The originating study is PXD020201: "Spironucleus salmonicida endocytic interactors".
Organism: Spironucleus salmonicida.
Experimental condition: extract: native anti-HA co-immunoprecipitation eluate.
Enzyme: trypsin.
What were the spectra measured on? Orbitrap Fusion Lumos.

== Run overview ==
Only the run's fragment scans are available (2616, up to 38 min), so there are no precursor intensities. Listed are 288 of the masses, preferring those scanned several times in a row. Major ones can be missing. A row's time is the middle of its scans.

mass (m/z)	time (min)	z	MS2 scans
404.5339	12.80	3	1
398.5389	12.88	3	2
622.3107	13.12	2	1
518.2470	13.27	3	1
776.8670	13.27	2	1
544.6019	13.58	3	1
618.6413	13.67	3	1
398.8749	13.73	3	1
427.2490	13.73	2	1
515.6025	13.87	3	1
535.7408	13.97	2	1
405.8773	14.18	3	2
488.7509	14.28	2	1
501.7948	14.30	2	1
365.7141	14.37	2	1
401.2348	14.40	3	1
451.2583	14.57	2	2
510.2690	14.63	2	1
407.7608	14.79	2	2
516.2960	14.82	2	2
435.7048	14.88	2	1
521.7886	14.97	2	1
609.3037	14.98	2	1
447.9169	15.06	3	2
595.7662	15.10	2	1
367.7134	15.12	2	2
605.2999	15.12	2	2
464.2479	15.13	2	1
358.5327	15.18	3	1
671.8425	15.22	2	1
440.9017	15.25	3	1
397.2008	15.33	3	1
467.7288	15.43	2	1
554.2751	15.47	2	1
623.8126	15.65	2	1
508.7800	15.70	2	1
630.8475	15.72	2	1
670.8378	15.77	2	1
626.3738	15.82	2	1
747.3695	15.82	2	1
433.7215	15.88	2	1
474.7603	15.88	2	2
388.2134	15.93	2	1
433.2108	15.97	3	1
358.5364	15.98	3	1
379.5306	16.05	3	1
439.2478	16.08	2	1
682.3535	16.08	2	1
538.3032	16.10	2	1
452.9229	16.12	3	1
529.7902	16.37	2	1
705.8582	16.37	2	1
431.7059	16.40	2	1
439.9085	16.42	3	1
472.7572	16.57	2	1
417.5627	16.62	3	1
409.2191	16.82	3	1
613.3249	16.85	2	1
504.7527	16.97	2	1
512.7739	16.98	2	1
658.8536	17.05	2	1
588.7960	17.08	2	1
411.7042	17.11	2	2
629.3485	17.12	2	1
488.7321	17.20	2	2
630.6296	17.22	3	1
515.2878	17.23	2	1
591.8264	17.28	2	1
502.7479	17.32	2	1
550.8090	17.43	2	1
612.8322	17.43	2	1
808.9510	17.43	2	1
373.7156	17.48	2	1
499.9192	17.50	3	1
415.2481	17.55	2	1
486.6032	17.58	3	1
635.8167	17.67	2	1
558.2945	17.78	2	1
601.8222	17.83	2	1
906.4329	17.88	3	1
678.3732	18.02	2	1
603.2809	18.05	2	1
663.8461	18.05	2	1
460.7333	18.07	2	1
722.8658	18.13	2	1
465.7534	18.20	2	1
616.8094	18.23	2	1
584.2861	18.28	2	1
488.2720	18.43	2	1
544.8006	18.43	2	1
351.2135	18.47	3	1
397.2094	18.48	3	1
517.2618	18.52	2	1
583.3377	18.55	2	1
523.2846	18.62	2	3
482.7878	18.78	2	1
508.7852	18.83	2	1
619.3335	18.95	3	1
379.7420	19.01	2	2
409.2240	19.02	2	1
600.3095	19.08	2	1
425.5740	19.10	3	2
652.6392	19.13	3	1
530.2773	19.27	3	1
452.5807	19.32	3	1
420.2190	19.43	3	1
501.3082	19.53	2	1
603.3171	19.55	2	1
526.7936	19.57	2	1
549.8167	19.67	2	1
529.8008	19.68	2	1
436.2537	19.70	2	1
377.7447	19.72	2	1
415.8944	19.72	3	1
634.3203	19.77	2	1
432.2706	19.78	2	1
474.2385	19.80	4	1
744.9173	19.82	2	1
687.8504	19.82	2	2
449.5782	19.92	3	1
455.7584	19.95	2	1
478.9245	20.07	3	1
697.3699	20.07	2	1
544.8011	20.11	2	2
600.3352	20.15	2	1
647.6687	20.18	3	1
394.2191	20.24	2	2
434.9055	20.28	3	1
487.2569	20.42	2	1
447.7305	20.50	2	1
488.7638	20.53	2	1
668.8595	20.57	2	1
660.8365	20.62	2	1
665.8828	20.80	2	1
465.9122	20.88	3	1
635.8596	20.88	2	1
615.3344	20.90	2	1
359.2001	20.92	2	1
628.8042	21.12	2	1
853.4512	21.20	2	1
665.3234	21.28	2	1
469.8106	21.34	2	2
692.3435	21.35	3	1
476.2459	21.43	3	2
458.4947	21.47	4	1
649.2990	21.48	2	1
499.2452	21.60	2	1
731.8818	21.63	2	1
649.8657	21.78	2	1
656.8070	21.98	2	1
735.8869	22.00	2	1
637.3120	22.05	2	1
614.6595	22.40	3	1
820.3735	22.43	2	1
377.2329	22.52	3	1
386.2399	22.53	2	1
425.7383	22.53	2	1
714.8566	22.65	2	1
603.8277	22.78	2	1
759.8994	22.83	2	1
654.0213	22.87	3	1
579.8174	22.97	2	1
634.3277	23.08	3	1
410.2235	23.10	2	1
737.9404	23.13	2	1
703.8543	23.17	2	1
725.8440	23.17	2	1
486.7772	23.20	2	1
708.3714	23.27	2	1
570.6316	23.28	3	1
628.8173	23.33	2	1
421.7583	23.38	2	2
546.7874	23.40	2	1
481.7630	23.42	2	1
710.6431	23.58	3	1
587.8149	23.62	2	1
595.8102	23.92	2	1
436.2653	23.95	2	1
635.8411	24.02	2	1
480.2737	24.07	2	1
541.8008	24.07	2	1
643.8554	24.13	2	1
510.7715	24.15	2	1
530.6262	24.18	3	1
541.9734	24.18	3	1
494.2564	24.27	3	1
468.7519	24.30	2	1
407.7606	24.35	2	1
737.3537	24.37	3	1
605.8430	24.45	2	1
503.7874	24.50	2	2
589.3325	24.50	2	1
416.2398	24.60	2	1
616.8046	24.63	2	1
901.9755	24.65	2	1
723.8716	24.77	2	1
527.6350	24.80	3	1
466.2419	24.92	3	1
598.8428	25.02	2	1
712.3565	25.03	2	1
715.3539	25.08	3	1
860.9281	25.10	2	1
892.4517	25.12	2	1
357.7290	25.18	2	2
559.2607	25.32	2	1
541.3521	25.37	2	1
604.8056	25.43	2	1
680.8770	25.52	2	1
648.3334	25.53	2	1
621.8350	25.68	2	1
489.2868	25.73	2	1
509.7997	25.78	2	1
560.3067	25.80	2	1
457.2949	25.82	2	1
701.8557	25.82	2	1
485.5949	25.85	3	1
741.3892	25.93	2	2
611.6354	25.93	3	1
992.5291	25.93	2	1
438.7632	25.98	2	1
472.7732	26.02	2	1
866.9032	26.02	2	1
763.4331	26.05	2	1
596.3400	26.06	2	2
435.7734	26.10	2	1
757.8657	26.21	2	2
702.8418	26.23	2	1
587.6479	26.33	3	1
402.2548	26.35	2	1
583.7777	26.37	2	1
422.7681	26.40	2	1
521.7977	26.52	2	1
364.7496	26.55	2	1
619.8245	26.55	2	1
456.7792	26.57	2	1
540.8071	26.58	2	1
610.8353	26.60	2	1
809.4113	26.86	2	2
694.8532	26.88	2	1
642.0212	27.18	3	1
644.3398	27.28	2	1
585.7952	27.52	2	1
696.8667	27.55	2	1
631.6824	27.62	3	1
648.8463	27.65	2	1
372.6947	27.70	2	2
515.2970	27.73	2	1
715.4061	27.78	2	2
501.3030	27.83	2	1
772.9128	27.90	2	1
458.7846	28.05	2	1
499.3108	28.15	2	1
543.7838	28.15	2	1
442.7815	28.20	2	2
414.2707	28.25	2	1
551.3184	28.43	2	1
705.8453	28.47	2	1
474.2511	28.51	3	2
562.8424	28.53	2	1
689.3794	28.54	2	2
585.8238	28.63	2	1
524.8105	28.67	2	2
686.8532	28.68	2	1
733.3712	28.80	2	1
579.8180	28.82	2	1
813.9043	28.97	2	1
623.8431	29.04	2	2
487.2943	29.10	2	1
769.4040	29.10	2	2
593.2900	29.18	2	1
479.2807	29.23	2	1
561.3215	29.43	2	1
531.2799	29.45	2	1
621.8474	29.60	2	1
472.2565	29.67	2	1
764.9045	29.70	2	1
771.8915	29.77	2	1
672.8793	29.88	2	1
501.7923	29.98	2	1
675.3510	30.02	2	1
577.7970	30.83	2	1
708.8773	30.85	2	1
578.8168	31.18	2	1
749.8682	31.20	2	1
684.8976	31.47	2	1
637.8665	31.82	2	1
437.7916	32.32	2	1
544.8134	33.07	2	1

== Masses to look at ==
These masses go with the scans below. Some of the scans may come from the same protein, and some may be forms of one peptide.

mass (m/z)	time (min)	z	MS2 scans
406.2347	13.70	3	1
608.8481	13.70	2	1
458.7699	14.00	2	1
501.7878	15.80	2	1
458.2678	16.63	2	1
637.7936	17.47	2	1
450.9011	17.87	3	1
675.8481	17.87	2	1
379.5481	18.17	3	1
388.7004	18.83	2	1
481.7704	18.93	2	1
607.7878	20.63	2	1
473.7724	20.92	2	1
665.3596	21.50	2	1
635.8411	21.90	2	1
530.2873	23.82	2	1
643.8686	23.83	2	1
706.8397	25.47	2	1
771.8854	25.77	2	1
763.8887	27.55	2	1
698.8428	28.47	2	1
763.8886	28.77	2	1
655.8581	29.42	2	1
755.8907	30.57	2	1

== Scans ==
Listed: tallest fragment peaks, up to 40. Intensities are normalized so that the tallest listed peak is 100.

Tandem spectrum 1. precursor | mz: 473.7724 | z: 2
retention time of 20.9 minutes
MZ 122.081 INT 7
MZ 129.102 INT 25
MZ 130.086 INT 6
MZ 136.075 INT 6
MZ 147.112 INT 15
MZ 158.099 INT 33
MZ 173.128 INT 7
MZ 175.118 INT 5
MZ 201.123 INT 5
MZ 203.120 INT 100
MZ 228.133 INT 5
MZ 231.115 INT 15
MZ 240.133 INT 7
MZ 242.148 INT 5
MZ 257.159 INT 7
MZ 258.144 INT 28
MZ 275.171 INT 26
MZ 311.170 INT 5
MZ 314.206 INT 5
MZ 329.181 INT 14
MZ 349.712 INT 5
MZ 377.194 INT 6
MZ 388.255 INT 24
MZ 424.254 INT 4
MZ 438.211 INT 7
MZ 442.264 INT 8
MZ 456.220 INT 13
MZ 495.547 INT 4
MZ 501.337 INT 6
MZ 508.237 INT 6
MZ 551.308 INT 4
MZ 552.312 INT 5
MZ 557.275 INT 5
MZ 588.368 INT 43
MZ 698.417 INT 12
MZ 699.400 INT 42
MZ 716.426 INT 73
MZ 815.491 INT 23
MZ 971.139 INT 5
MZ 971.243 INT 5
Ranking: {"MVQSLIQK": "99%"}
Fragment ions: 147.11 (y1), 275.17 (y2), 388.26 (y3), 501.34 (y4), 588.37 (y5), 716.43 (y6), 815.49 (y7), 231.12 (b2), 129.10 (y1-H2O), 130.09 (y1-NH3), 257.16 (y2-H2O), 258.14 (y2-NH3), 698.42 (y6-H2O), 699.40 (y6-NH3), 349.71 (y6-H2O++), 203.12 (a2), 173.13 (SL-CO internal), 201.12 (SL internal), 228.13 (VQ internal), 242.15 (IQ internal), 311.17 (QSL-H2O internal), 314.21 (SLI internal), 329.18 (QSL internal), 442.26 (QSLI internal)

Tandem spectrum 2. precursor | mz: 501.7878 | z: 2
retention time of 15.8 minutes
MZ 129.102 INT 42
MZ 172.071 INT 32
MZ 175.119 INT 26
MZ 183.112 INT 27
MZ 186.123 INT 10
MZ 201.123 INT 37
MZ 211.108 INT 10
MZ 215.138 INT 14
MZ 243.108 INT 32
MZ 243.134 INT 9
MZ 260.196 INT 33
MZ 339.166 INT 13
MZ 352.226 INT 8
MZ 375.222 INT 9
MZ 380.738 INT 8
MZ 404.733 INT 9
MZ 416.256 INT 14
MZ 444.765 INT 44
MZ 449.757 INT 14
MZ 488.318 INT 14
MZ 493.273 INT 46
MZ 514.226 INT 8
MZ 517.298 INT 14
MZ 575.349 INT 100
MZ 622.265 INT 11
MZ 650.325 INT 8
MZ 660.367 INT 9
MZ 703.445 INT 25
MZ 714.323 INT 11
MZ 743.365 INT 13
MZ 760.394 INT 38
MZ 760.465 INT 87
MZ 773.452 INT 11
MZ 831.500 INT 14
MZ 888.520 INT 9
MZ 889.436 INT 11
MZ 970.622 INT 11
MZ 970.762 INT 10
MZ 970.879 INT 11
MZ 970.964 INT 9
Ranking: {"NGAGKSSLLR": "99%"}
Fragment ions: 175.12 (y1), 488.32 (y4), 575.35 (y5), 703.45 (y6), 352.23 (y6++), 760.47 (y7), 380.74 (y7++), 831.50 (y8), 416.26 (y8++), 888.52 (y9), 444.77 (y9++), 172.07 (b2), 243.11 (b3), 493.27 (parent-NH3++), 183.11 (SL-H2O internal), 186.12 (GK internal), 201.12 (SL internal)

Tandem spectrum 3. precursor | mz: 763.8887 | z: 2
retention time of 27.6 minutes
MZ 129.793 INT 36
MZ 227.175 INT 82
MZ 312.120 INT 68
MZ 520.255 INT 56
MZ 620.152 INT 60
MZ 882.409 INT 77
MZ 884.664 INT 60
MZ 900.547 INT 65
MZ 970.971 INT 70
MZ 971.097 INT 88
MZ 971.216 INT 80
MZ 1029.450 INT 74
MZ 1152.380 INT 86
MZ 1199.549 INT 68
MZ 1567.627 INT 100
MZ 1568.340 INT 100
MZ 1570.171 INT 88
Ranking: {"ILTGLM[Oxidation]FSQGMQGK": "90%"}
Fragment ions: 520.26 (y5), 882.41 (y8), 1029.45 (y9), 1199.55 (y11), 227.18 (b2)

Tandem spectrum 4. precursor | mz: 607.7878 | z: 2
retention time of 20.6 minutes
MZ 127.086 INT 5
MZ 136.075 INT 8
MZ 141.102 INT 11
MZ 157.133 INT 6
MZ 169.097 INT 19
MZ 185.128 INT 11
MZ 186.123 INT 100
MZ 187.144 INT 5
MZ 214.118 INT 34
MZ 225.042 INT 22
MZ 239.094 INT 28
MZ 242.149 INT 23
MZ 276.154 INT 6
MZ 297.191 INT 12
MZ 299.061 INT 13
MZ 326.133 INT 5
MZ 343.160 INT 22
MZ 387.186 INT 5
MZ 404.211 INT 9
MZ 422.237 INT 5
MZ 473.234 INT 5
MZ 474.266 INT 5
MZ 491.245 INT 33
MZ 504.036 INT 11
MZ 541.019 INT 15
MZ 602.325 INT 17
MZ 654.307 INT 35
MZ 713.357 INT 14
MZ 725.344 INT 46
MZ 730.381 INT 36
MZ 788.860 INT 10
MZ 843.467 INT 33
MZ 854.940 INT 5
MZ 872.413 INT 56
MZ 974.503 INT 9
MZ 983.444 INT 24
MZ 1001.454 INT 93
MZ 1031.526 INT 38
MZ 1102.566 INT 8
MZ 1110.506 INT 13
Ranking: {"NVEFAYSQEK": "99%"}
Fragment ions: 276.15 (y2), 404.21 (y3), 491.25 (y4), 654.31 (y5), 725.34 (y6), 872.41 (y7), 1001.45 (y8), 214.12 (b2), 343.16 (b3), 387.19 (y3-NH3), 473.23 (y4-H2O), 983.44 (y8-H2O), 326.13 (b3-NH3), 186.12 (a2), 136.08 (Y immonium)

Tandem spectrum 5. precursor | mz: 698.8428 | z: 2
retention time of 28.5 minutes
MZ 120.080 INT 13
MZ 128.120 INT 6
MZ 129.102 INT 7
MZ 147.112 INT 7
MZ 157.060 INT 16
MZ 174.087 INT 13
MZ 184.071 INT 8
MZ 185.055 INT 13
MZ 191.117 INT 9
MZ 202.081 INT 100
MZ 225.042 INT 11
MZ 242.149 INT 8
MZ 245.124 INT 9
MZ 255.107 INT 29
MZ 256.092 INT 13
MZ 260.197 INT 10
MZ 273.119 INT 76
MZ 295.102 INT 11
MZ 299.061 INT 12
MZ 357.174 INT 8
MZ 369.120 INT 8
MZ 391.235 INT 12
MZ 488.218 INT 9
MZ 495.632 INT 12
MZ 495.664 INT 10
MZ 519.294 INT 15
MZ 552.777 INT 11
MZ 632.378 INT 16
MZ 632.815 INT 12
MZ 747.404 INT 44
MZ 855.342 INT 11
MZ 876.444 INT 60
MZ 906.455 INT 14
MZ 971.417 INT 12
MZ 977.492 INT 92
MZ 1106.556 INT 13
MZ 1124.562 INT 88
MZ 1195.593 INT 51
Ranking: {"NSAFTEDIQMLK": "99%"}
Fragment ions: 147.11 (y1), 260.20 (y2), 391.24 (y3), 519.29 (y4), 632.38 (y5), 747.40 (y6), 876.44 (y7), 977.49 (y8), 1124.56 (y9), 1195.59 (y10), 202.08 (b2), 273.12 (b3), 129.10 (y1-H2O), 1106.56 (y9-H2O), 632.82 (y11-H2O++), 184.07 (b2-H2O), 185.06 (b2-NH3), 255.11 (b3-H2O), 256.09 (b3-NH3), 174.09 (a2), 245.12 (a3), 242.15 (IQ internal), 357.17 (DIQ internal), 488.22 (DIQM internal), 120.08 (F immonium)

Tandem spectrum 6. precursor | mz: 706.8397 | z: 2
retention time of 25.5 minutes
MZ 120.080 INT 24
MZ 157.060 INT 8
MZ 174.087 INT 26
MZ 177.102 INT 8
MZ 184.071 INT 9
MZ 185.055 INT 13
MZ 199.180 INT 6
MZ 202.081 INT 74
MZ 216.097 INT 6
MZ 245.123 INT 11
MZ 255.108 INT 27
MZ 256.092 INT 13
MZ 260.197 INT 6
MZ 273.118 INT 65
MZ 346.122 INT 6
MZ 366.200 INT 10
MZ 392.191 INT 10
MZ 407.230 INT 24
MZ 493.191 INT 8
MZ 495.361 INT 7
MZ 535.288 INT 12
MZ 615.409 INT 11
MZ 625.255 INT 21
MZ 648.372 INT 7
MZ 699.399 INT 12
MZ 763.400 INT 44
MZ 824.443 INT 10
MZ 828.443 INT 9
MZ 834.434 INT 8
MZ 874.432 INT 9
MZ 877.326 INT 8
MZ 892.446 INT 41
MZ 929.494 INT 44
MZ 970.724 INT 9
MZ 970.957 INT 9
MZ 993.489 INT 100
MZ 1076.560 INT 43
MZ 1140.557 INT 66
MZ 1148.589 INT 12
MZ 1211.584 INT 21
Relative to scan 5, the neutral mass is about 15.99 Da heavier. The peaks in common include that scan's b2, b3 and y2. Shifted by that mass: that scan's y3 to 407.23, y4 to 535.29, y5 to 648.37, y6 to 763.40, y7 to 892.45.
Ranking: {"NSAFTEDIQM[Oxidation]LK": "99%"}
Fragment ions: 260.20 (y2), 407.23 (y3), 535.29 (y4), 648.37 (y5), 763.40 (y6), 892.45 (y7), 993.49 (y8), 1140.56 (y9), 1211.58 (y10), 202.08 (b2), 273.12 (b3), 699.40 (y6-CH4SO), 828.44 (y7-CH4SO), 874.43 (y7-H2O), 929.49 (y8-CH4SO), 1076.56 (y9-CH4SO), 184.07 (b2-H2O), 185.06 (b2-NH3), 255.11 (b3-H2O), 256.09 (b3-NH3), 174.09 (a2), 245.12 (a3), 346.12 (TED internal), 493.19 (FTED internal), 120.08 (F immonium)

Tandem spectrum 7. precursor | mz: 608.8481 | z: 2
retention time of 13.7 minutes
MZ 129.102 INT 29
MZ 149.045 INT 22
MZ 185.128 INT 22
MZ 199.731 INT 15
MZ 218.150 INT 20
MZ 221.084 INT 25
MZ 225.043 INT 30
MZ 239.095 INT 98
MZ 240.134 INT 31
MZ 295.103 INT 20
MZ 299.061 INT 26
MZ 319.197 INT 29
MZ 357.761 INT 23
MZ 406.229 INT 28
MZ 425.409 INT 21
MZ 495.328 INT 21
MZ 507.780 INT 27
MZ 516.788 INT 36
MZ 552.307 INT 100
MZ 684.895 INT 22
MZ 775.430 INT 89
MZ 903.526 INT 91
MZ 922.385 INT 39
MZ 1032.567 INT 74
Ranking: {"IAEKQQISTAK": "99%"}
Fragment ions: 218.15 (y2), 319.20 (y3), 406.23 (y4), 775.43 (y7), 903.53 (y8), 1032.57 (y9), 516.79 (y9++), 552.31 (y10++), 185.13 (b2), 129.10 (y1-H2O), 507.78 (y9-H2O++)

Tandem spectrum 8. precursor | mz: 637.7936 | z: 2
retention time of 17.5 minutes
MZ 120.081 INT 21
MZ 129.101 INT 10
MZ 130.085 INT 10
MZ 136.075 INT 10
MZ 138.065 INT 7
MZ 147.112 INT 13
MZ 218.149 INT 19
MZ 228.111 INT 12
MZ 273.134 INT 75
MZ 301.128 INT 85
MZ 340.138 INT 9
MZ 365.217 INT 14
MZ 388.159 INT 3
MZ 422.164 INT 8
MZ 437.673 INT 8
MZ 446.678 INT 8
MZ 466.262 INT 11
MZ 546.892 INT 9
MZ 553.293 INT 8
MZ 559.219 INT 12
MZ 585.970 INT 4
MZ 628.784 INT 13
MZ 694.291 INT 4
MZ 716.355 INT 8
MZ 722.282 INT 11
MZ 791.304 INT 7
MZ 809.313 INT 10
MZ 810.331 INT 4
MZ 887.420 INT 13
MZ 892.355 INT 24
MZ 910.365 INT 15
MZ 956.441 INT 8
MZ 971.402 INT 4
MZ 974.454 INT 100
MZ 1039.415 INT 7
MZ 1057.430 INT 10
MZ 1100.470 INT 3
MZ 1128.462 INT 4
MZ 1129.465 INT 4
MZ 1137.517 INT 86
Ranking: {"HYSGNYSTFAK": "99%"}
Fragment ions: 147.11 (y1), 218.15 (y2), 365.22 (y3), 466.26 (y4), 553.29 (y5), 716.36 (y6), 887.42 (y8), 974.45 (y9), 1137.52 (y10), 301.13 (b2), 388.16 (b3), 559.22 (b5), 722.28 (b6), 809.31 (b7), 910.37 (b8), 1057.43 (b9), 1128.46 (b10), 129.10 (y1-H2O), 130.09 (y1-NH3), 956.44 (y9-H2O), 791.30 (b7-H2O), 892.36 (b8-H2O), 446.68 (b8-H2O++), 1039.42 (b9-H2O), 273.13 (a2), 694.29 (a6), 1100.47 (a10), 628.78 (parent-H2O++), 422.16 (YSGN internal), 120.08 (F immonium), 136.08 (Y immonium), 1129.47 (b10 13C)

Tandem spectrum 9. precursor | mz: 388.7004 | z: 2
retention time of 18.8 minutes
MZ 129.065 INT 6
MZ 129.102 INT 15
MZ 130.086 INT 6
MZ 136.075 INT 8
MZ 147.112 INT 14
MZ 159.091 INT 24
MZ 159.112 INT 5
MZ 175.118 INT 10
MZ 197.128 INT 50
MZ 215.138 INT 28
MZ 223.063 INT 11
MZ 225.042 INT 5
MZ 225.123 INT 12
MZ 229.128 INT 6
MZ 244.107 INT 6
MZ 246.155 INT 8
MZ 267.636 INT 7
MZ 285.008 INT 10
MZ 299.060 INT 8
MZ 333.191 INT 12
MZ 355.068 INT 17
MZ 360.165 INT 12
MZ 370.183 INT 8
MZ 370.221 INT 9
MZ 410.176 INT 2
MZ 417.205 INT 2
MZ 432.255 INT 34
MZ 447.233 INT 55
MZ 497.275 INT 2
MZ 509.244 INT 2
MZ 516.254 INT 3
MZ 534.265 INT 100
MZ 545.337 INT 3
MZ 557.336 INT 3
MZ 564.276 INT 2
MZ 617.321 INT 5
Ranking: {"ELSGGWK": "65%"}
Fragment ions: 147.11 (y1), 333.19 (y2), 447.23 (y4), 534.27 (y5), 267.64 (y5++), 129.10 (y1-H2O), 130.09 (y1-NH3), 516.25 (y5-H2O), 225.12 (b2-H2O), 215.14 (a2), 244.11 (GW internal), 159.09 (W immonium)

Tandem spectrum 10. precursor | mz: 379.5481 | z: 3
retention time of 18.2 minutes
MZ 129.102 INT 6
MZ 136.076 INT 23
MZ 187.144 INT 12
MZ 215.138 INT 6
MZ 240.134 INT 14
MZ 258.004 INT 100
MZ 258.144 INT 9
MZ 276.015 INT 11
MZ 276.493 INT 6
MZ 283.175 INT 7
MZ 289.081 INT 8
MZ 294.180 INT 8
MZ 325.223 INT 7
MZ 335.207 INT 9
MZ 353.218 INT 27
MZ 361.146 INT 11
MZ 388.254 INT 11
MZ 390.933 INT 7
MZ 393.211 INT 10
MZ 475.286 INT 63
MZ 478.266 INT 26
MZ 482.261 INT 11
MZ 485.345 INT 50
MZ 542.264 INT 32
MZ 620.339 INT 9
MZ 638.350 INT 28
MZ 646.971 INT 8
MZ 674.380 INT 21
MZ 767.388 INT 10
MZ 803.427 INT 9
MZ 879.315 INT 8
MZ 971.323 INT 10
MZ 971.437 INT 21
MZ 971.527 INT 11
Ranking: {"QKLEYSLQK": "98%"}
Fragment ions: 388.25 (y3), 475.29 (y4), 638.35 (y5), 767.39 (y6), 129.10 (y1-H2O), 258.14 (y2-NH3), 620.34 (y5-H2O), 240.13 (b2-NH3), 353.22 (b3-NH3), 482.26 (b4-NH3), 136.08 (Y immonium)

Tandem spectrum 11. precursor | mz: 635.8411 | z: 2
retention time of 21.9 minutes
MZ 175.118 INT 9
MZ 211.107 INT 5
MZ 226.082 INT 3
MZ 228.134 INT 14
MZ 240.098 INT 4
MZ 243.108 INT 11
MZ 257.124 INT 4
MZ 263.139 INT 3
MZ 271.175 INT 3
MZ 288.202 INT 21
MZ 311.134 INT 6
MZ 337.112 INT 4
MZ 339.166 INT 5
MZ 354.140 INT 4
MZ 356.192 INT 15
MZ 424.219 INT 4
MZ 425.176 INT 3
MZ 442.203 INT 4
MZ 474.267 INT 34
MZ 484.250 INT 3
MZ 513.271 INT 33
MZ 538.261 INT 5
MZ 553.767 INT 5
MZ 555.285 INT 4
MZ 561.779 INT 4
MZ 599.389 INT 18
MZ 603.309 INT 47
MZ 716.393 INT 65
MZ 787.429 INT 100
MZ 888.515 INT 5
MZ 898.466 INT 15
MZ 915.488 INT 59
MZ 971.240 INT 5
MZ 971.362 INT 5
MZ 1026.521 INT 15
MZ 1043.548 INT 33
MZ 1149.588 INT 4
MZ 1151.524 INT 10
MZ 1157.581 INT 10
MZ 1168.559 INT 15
Ranking: {"INQQALEGEIR": "99%"}
Fragment ions: 175.12 (y1), 288.20 (y2), 474.27 (y4), 603.31 (y5), 716.39 (y6), 787.43 (y7), 915.49 (y8), 1043.55 (y9), 1157.58 (y10), 228.13 (b2), 356.19 (b3), 484.25 (b4), 555.29 (b5), 271.18 (y2-NH3), 898.47 (y8-NH3), 1026.52 (y9-NH3), 513.27 (y9-H2O++), 211.11 (b2-NH3), 339.17 (b3-NH3), 538.26 (b5-NH3), 243.11 (NQ internal), 257.12 (QQ internal), 442.20 (NQQA internal)

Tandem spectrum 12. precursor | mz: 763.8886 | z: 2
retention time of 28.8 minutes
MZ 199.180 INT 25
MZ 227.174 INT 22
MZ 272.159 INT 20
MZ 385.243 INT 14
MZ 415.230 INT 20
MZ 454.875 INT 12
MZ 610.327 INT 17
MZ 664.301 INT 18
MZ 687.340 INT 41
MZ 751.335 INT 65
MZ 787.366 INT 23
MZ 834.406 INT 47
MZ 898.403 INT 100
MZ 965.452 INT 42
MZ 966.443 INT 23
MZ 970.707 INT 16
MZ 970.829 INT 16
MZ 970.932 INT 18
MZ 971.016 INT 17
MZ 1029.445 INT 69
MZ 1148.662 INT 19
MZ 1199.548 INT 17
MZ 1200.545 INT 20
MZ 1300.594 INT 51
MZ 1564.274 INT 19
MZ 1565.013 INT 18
Same precursor as scan 3. A modification may sit on another residue here, which would move the fragments between the two sites. Recurring here: that scan's b2, y9 and y11.
Ranking: {"ILTGLMFSQGM[Oxidation]QGK": "99%"}
Fragment ions: 664.30 (y6), 751.34 (y7), 898.40 (y8), 1029.45 (y9), 1199.55 (y11), 1300.59 (y12), 227.17 (b2), 385.24 (b4), 415.23 (y4-CH4SO), 687.34 (y7-CH4SO), 834.41 (y8-CH4SO), 199.18 (a2), 272.16 (LTG internal), 1200.55 (y11 13C)

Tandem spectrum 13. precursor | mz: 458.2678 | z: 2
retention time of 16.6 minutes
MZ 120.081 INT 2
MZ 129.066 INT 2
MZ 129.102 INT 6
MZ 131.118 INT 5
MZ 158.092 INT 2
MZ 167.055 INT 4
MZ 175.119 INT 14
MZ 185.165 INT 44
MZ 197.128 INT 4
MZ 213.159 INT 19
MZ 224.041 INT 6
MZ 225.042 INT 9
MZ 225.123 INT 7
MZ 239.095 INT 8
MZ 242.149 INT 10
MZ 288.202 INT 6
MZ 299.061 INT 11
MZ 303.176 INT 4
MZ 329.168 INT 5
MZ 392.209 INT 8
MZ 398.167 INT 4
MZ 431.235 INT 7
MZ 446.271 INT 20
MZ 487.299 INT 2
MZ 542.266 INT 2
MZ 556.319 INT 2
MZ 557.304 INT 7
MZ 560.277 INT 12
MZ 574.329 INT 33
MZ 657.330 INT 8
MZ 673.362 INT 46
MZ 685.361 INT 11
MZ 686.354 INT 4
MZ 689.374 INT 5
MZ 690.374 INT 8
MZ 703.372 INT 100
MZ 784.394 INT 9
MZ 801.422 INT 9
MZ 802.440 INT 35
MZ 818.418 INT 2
Ranking: {"IVEQGTLR": "99%"}
Fragment ions: 175.12 (y1), 288.20 (y2), 446.27 (y4), 574.33 (y5), 703.37 (y6), 802.44 (y7), 213.16 (b2), 158.09 (y1-NH3), 556.32 (y5-H2O), 557.30 (y5-NH3), 685.36 (y6-H2O), 185.17 (a2)

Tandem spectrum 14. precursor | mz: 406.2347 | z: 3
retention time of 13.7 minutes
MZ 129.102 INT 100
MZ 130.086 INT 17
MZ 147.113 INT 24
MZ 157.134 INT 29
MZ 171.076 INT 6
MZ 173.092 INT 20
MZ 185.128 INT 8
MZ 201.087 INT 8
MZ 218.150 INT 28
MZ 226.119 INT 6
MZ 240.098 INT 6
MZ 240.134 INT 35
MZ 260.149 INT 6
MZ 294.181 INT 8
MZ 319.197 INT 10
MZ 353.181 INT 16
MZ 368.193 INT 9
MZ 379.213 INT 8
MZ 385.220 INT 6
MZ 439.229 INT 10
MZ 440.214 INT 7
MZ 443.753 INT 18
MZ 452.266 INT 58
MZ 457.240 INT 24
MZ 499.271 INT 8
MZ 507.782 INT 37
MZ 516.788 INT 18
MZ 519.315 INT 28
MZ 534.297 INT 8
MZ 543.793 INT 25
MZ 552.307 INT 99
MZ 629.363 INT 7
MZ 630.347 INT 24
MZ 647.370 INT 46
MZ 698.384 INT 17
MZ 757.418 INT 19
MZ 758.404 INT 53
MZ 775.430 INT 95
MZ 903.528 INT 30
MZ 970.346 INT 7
Same neutral mass as scan 7, in a different charge state and at about the same time. The peaks in common include that scan's b2, y2, y3, y7, y8, y9++ and y10++.
Ranking: {"IAEKQQISTAK": "99%"}
Fragment ions: 147.11 (y1), 218.15 (y2), 319.20 (y3), 519.32 (y5), 647.37 (y6), 775.43 (y7), 903.53 (y8), 452.27 (y8++), 516.79 (y9++), 552.31 (y10++), 185.13 (b2), 698.38 (b6), 129.10 (y1-H2O), 130.09 (y1-NH3), 629.36 (y6-H2O), 630.35 (y6-NH3), 757.42 (y7-H2O), 758.40 (y7-NH3), 379.21 (y7-H2O++), 443.75 (y8-NH3++), 507.78 (y9-H2O++), 543.79 (y10-NH3++), 157.13 (a2), 173.09 (TA internal), 201.09 (AE internal), 385.22 (KQQ internal), 457.24 (AEKQ internal)

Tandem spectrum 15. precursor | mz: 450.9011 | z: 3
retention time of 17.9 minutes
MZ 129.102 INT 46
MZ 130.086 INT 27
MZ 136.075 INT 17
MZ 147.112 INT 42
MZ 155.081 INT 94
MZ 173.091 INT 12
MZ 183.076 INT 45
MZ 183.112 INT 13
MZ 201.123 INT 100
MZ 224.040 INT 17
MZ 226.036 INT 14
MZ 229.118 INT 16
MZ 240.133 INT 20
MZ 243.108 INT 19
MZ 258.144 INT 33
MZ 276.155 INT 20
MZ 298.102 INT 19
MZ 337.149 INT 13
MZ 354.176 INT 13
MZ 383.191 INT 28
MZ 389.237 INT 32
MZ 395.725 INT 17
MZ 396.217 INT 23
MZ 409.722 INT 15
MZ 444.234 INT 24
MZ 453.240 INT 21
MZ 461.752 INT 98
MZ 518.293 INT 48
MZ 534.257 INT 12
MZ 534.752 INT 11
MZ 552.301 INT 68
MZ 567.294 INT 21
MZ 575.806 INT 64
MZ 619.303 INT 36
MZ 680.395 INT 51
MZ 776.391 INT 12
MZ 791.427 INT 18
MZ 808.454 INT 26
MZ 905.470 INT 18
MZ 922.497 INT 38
Ranking: {"EADINQKYLEK": "99%"}
Fragment ions: 147.11 (y1), 276.16 (y2), 389.24 (y3), 552.30 (y4), 680.40 (y5), 808.45 (y6), 922.50 (y7), 461.75 (y7++), 518.29 (y8++), 575.81 (y9++), 129.10 (y1-H2O), 130.09 (y1-NH3), 258.14 (y2-H2O), 791.43 (y6-NH3), 395.73 (y6-H2O++), 396.22 (y6-NH3++), 905.47 (y7-NH3), 453.24 (y7-NH3++), 567.29 (y9-NH3++), 183.08 (b2-H2O), 298.10 (b3-H2O), 173.09 (a2), 201.12 (DI-CO internal), 229.12 (DI internal), 243.11 (NQ internal), 136.08 (Y immonium)

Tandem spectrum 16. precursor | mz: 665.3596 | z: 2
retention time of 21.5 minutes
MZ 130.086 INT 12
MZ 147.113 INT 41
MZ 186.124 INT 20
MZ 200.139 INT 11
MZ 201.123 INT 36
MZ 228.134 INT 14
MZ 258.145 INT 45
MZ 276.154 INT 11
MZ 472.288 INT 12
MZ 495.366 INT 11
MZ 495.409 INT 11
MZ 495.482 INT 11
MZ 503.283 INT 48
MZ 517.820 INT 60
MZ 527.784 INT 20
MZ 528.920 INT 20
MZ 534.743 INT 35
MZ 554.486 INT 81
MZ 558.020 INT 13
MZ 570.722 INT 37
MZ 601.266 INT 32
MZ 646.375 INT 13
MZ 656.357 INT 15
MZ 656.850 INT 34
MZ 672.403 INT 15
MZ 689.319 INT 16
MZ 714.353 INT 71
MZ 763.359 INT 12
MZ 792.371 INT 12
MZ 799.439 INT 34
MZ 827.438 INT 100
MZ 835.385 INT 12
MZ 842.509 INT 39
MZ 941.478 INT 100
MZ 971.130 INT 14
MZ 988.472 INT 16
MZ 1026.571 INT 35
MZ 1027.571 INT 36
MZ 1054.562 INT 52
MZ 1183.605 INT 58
Ranking: {"NRSNELINLEK": "99%"}
Fragment ions: 147.11 (y1), 276.15 (y2), 503.28 (y4), 601.27 (b5), 714.35 (b6), 827.44 (b7), 941.48 (b8), 1054.56 (b9), 527.78 (b9++), 1183.61 (b10), 130.09 (y1-NH3), 258.15 (y2-H2O), 799.44 (a7), 1026.57 (a9), 656.36 (parent-H2O++), 656.85 (parent-NH3++), 200.14 (IN-CO internal), 228.13 (IN internal), 1027.57 (a9 13C)

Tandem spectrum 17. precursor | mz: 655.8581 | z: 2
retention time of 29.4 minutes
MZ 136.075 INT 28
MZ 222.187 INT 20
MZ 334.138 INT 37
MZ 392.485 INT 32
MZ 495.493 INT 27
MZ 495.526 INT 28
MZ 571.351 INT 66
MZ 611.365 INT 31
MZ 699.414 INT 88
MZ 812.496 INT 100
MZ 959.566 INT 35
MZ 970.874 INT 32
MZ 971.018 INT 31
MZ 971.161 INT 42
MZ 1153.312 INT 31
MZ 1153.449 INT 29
Ranking: {"STYFLQSPVLR": "90%"}
Fragment ions: 571.35 (y5), 699.41 (y6), 812.50 (y7), 959.57 (y8), 334.14 (b3-H2O), 136.08 (Y immonium)

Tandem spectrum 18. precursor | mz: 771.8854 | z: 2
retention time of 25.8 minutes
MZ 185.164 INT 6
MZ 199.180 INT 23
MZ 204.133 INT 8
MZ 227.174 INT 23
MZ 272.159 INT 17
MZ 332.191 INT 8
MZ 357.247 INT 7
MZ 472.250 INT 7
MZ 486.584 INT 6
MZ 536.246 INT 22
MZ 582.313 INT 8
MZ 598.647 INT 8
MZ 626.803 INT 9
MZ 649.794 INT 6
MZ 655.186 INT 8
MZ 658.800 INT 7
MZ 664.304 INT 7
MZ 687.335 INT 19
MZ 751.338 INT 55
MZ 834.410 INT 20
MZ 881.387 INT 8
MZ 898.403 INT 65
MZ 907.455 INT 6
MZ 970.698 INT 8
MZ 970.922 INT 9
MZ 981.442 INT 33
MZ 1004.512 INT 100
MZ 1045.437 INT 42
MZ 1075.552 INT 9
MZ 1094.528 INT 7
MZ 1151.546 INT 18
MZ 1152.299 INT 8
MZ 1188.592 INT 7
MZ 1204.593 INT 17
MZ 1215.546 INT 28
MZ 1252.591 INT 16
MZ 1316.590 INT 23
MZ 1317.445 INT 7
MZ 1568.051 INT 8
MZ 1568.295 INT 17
Against scan 3, this peptide measures about 15.99 Da heavier. The peaks in common include that scan's b2. Shifted by that mass: that scan's y5 to 536.25, y8 to 898.40, y9 to 1045.44, y11 to 1215.55.
Ranking: {"ILTGLM[Oxidation]FSQGM[Oxidation]QGK": "99%"}
Fragment ions: 204.13 (y2), 332.19 (y3), 536.25 (y5), 664.30 (y6), 751.34 (y7), 898.40 (y8), 1045.44 (y9), 1215.55 (y11), 1316.59 (y12), 658.80 (y12++), 227.17 (b2), 472.25 (y5-CH4SO), 687.34 (y7-CH4SO), 834.41 (y8-CH4SO), 981.44 (y9-CH4SO), 1094.53 (y10-CH4SO), 1151.55 (y11-CH4SO), 1252.59 (y12-CH4SO), 626.80 (y12-CH4SO++), 649.79 (y12-H2O++), 199.18 (a2), 272.16 (LTG internal)

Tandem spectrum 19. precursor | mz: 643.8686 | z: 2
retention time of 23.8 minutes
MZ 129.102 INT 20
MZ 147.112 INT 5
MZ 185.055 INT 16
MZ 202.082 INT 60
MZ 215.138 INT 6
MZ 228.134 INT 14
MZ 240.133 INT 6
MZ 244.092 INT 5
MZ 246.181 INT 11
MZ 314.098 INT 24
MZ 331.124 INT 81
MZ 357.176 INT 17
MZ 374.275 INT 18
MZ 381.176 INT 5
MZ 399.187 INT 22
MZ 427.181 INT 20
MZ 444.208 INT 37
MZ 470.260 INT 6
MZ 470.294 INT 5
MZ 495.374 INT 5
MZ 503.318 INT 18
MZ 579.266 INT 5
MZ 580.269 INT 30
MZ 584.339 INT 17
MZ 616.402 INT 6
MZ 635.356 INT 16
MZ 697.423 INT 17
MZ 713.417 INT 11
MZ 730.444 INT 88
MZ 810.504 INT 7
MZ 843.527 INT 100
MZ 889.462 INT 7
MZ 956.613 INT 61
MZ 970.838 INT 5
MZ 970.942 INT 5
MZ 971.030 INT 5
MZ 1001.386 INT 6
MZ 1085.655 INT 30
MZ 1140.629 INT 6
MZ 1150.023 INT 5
Ranking: {"SNELINLEKVK": "99%"}
Fragment ions: 147.11 (y1), 246.18 (y2), 374.28 (y3), 503.32 (y4), 616.40 (y5), 730.44 (y6), 843.53 (y7), 956.61 (y8), 1085.66 (y9), 202.08 (b2), 331.12 (b3), 444.21 (b4), 1140.63 (b10), 129.10 (y1-H2O), 713.42 (y6-NH3), 470.29 (y8-NH3++), 185.06 (b2-NH3), 314.10 (b3-NH3), 427.18 (b4-NH3), 635.36 (parent-NH3++), 228.13 (IN internal), 244.09 (NE internal), 357.18 (NEL internal), 470.26 (NELI internal)

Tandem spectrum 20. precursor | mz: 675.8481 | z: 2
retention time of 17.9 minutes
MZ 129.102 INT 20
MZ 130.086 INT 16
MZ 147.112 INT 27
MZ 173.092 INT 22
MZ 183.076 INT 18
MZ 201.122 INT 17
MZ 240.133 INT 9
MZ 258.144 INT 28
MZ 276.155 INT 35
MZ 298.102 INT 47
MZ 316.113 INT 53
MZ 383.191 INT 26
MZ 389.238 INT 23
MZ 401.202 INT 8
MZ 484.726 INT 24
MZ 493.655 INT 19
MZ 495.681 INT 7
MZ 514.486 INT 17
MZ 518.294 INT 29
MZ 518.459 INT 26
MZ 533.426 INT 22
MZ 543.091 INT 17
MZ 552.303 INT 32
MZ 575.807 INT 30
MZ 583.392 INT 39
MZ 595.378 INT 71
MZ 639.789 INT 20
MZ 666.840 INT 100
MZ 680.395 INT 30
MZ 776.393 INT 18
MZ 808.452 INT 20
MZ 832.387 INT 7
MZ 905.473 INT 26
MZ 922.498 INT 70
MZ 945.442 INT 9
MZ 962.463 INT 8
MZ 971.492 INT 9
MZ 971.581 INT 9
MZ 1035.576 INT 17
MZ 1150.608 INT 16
Same neutral mass as scan 15, in a different charge state and at about the same time. The peaks in common include scan 15's y2, y3, y4, y5, y6, y7, y8++ and y9++.
Ranking: {"EADINQKYLEK": "99%"}
Fragment ions: 147.11 (y1), 276.16 (y2), 389.24 (y3), 552.30 (y4), 680.40 (y5), 808.45 (y6), 922.50 (y7), 1035.58 (y8), 518.29 (y8++), 1150.61 (y9), 575.81 (y9++), 316.11 (b3), 962.46 (b8), 129.10 (y1-H2O), 130.09 (y1-NH3), 258.14 (y2-H2O), 905.47 (y7-NH3), 183.08 (b2-H2O), 298.10 (b3-H2O), 173.09 (a2), 666.84 (parent-H2O++)

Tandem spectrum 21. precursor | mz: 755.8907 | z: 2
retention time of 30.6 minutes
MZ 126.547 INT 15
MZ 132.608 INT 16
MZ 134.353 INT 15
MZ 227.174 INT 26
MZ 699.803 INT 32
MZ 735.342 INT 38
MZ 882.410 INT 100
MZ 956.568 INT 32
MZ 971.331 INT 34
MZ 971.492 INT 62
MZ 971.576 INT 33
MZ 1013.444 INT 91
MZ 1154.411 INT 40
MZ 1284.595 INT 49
Compared with scan 12, the neutral mass is about 16.00 Da lighter. Shared peaks include that scan's b2. Moved by the same mass: that scan's y7 to 735.34, y8 to 882.41, y9 to 1013.44, y12 to 1284.60.
Ranking: {"ILTGLMFSQGMQGK": "90%"}
Fragment ions: 735.34 (y7), 882.41 (y8), 1013.44 (y9), 1284.60 (y12), 227.17 (b2)

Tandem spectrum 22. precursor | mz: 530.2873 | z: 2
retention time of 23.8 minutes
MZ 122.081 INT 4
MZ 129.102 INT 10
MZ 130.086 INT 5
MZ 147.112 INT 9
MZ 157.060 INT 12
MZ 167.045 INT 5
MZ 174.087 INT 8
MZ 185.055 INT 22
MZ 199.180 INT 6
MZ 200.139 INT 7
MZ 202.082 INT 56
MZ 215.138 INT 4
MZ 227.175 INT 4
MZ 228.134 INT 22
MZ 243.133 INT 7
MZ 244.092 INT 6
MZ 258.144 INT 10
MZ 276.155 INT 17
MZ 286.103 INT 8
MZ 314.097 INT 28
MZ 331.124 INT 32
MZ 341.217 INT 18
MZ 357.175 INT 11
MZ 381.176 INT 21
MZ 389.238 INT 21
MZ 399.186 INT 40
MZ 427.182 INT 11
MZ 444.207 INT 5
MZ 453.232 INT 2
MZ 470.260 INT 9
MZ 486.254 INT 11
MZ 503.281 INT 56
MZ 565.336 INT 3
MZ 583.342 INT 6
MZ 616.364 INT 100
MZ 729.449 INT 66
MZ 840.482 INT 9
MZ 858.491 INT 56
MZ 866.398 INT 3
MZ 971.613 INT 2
Against scan 19, the neutral mass is about 227.16 Da lighter. Recurring here: scan 19's b2, b3, b4 and y1. Shifted by that mass: that scan's y4 to 276.16 (y2 here), y5 to 389.24 (y3 here), y6 to 503.28 (y4 here), y7 to 616.36 (y5 here), y8 to 729.45 (y6 here).
Ranking: {"SNELINLEK": "99%"}
Fragment ions: 147.11 (y1), 276.16 (y2), 389.24 (y3), 503.28 (y4), 616.36 (y5), 729.45 (y6), 858.49 (y7), 202.08 (b2), 331.12 (b3), 444.21 (b4), 129.10 (y1-H2O), 130.09 (y1-NH3), 258.14 (y2-H2O), 486.25 (y4-NH3), 840.48 (y7-H2O), 185.06 (b2-NH3), 314.10 (b3-NH3), 427.18 (b4-NH3), 174.09 (a2), 199.18 (LI-CO internal), 200.14 (IN-CO internal), 215.14 (EL-CO internal), 227.18 (LI internal), 228.13 (IN internal), 243.13 (EL internal), 244.09 (NE internal), 341.22 (LIN internal), 357.18 (NEL internal), 470.26 (NELI internal)

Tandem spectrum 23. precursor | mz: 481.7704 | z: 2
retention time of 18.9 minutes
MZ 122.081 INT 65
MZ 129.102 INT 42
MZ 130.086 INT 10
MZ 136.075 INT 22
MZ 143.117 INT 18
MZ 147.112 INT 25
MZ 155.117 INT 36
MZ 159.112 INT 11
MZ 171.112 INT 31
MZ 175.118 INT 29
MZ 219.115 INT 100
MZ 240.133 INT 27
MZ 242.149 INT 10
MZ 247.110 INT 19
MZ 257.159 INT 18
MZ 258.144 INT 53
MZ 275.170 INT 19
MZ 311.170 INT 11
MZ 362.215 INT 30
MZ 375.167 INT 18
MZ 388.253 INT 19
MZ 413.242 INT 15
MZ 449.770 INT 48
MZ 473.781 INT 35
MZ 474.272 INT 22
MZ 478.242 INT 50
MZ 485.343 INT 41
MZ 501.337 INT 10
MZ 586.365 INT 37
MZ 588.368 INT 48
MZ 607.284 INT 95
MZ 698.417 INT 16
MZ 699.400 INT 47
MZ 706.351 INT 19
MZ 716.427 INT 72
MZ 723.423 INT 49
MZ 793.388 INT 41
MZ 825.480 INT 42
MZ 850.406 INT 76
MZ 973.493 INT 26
Relative to scan 1, the neutral mass is about 16.00 Da heavier. Recurring here: that scan's y1, y2, y3, y4, y5 and y6. Moved by the same mass: that scan's b2 to 247.11.
Ranking: {"M[Oxidation]VQSLIQK": "99%"}
Fragment ions: 147.11 (y1), 275.17 (y2), 388.25 (y3), 501.34 (y4), 588.37 (y5), 716.43 (y6), 247.11 (b2), 375.17 (b3), 129.10 (y1-H2O), 130.09 (y1-NH3), 257.16 (y2-H2O), 258.14 (y2-NH3), 698.42 (y6-H2O), 699.40 (y6-NH3), 311.17 (b3-CH4SO), 219.12 (a2), 449.77 (parent-CH4SO++)

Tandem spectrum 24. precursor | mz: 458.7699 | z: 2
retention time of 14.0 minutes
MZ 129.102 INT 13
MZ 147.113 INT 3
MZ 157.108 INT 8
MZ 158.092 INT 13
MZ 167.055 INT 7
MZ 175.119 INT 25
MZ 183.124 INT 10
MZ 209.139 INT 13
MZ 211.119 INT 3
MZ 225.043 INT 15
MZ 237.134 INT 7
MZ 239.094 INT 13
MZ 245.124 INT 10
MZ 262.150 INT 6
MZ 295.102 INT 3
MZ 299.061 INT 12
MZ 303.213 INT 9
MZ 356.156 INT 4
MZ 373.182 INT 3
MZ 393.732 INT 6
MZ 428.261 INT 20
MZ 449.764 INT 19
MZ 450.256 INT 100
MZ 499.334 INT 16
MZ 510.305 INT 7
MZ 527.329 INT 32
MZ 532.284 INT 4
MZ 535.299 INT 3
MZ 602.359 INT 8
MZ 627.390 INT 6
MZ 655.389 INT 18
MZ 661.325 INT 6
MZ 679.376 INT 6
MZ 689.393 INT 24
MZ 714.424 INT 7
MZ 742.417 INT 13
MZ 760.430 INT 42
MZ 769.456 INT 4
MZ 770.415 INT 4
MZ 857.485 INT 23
Ranking: {"RASLVQSR": "99%"}
Fragment ions: 175.12 (y1), 262.15 (y2), 602.36 (y5), 689.39 (y6), 760.43 (y7), 428.26 (b4), 527.33 (b5), 655.39 (b6), 742.42 (b7), 157.11 (y1-H2O), 158.09 (y1-NH3), 245.12 (y2-NH3), 373.18 (y3-NH3), 211.12 (b2-NH3), 510.31 (b5-NH3), 499.33 (a5), 627.39 (a6), 714.42 (a7), 449.76 (parent-H2O++), 450.26 (parent-NH3++)

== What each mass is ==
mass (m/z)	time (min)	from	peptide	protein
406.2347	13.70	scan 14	IAEKQQISTAK	ABC transporter family protein (V6LR69)
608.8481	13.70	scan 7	IAEKQQISTAK	ABC transporter family protein (V6LR69)
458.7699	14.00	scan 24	RASLVQSR	ABC transporter family protein (V6LR69)
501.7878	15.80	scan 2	NGAGKSSLLR	ABC transporter family protein (V6LR69)
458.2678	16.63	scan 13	IVEQGTLR	ABC transporter family protein (V6LR69)
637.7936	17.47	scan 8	HYSGNYSTFAK	ABC transporter family protein (V6LR69)
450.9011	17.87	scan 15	EADINQKYLEK	ABC transporter family protein (V6LR69)
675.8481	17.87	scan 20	EADINQKYLEK	ABC transporter family protein (V6LR69)
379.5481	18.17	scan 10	QKLEYSLQK	ABC transporter family protein (V6LR69)
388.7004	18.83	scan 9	ELSGGWK (uncertain)	ABC transporter family protein (V6LR69), if the peptide is right
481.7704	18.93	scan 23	M[Oxidation]VQSLIQK	ABC transporter family protein (V6LR69)
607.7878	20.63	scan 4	NVEFAYSQEK	ABC transporter family protein (V6LR69)
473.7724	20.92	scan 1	MVQSLIQK	ABC transporter family protein (V6LR69)
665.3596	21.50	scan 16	NRSNELINLEK	ABC transporter family protein (V6LR69)
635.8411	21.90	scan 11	INQQALEGEIR	ABC transporter family protein (V6LR69)
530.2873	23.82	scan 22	SNELINLEK	ABC transporter family protein (V6LR69)
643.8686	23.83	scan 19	SNELINLEKVK	ABC transporter family protein (V6LR69)
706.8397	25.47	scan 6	NSAFTEDIQM[Oxidation]LK	ABC transporter family protein (V6LR69)
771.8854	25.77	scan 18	ILTGLM[Oxidation]FSQGM[Oxidation]QGK	ABC transporter family protein (V6LR69)
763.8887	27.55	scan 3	ILTGLM[Oxidation]FSQGMQGK	ABC transporter family protein (V6LR69)
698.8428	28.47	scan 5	NSAFTEDIQMLK	ABC transporter family protein (V6LR69)
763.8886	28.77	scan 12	ILTGLMFSQGM[Oxidation]QGK	ABC transporter family protein (V6LR69)
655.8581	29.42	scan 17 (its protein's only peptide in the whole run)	STYFLQSPVLR	Myotubularin-related family protein (A0A9P8LLT3) (rests on one peptide)
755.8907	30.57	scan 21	ILTGLMFSQGMQGK	ABC transporter family protein (V6LR69)

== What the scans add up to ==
- Scans 1, 2, 3, 4, 5, 6, 7, 8, 10, 11, 12, 13, 14, 15, 16, 18, 19, 20, 21, 22, 23 and 24: 15 peptides of ABC transporter family protein (SS50377_12811, V6LR69). These scans cover residues 104-114, 123-142, 149-160, 215-224, 296-303, 339-352, 435-458, 481-488, 531-540, 619-629 and 718-725 of its 744 residues. Scan 9 may belong here too.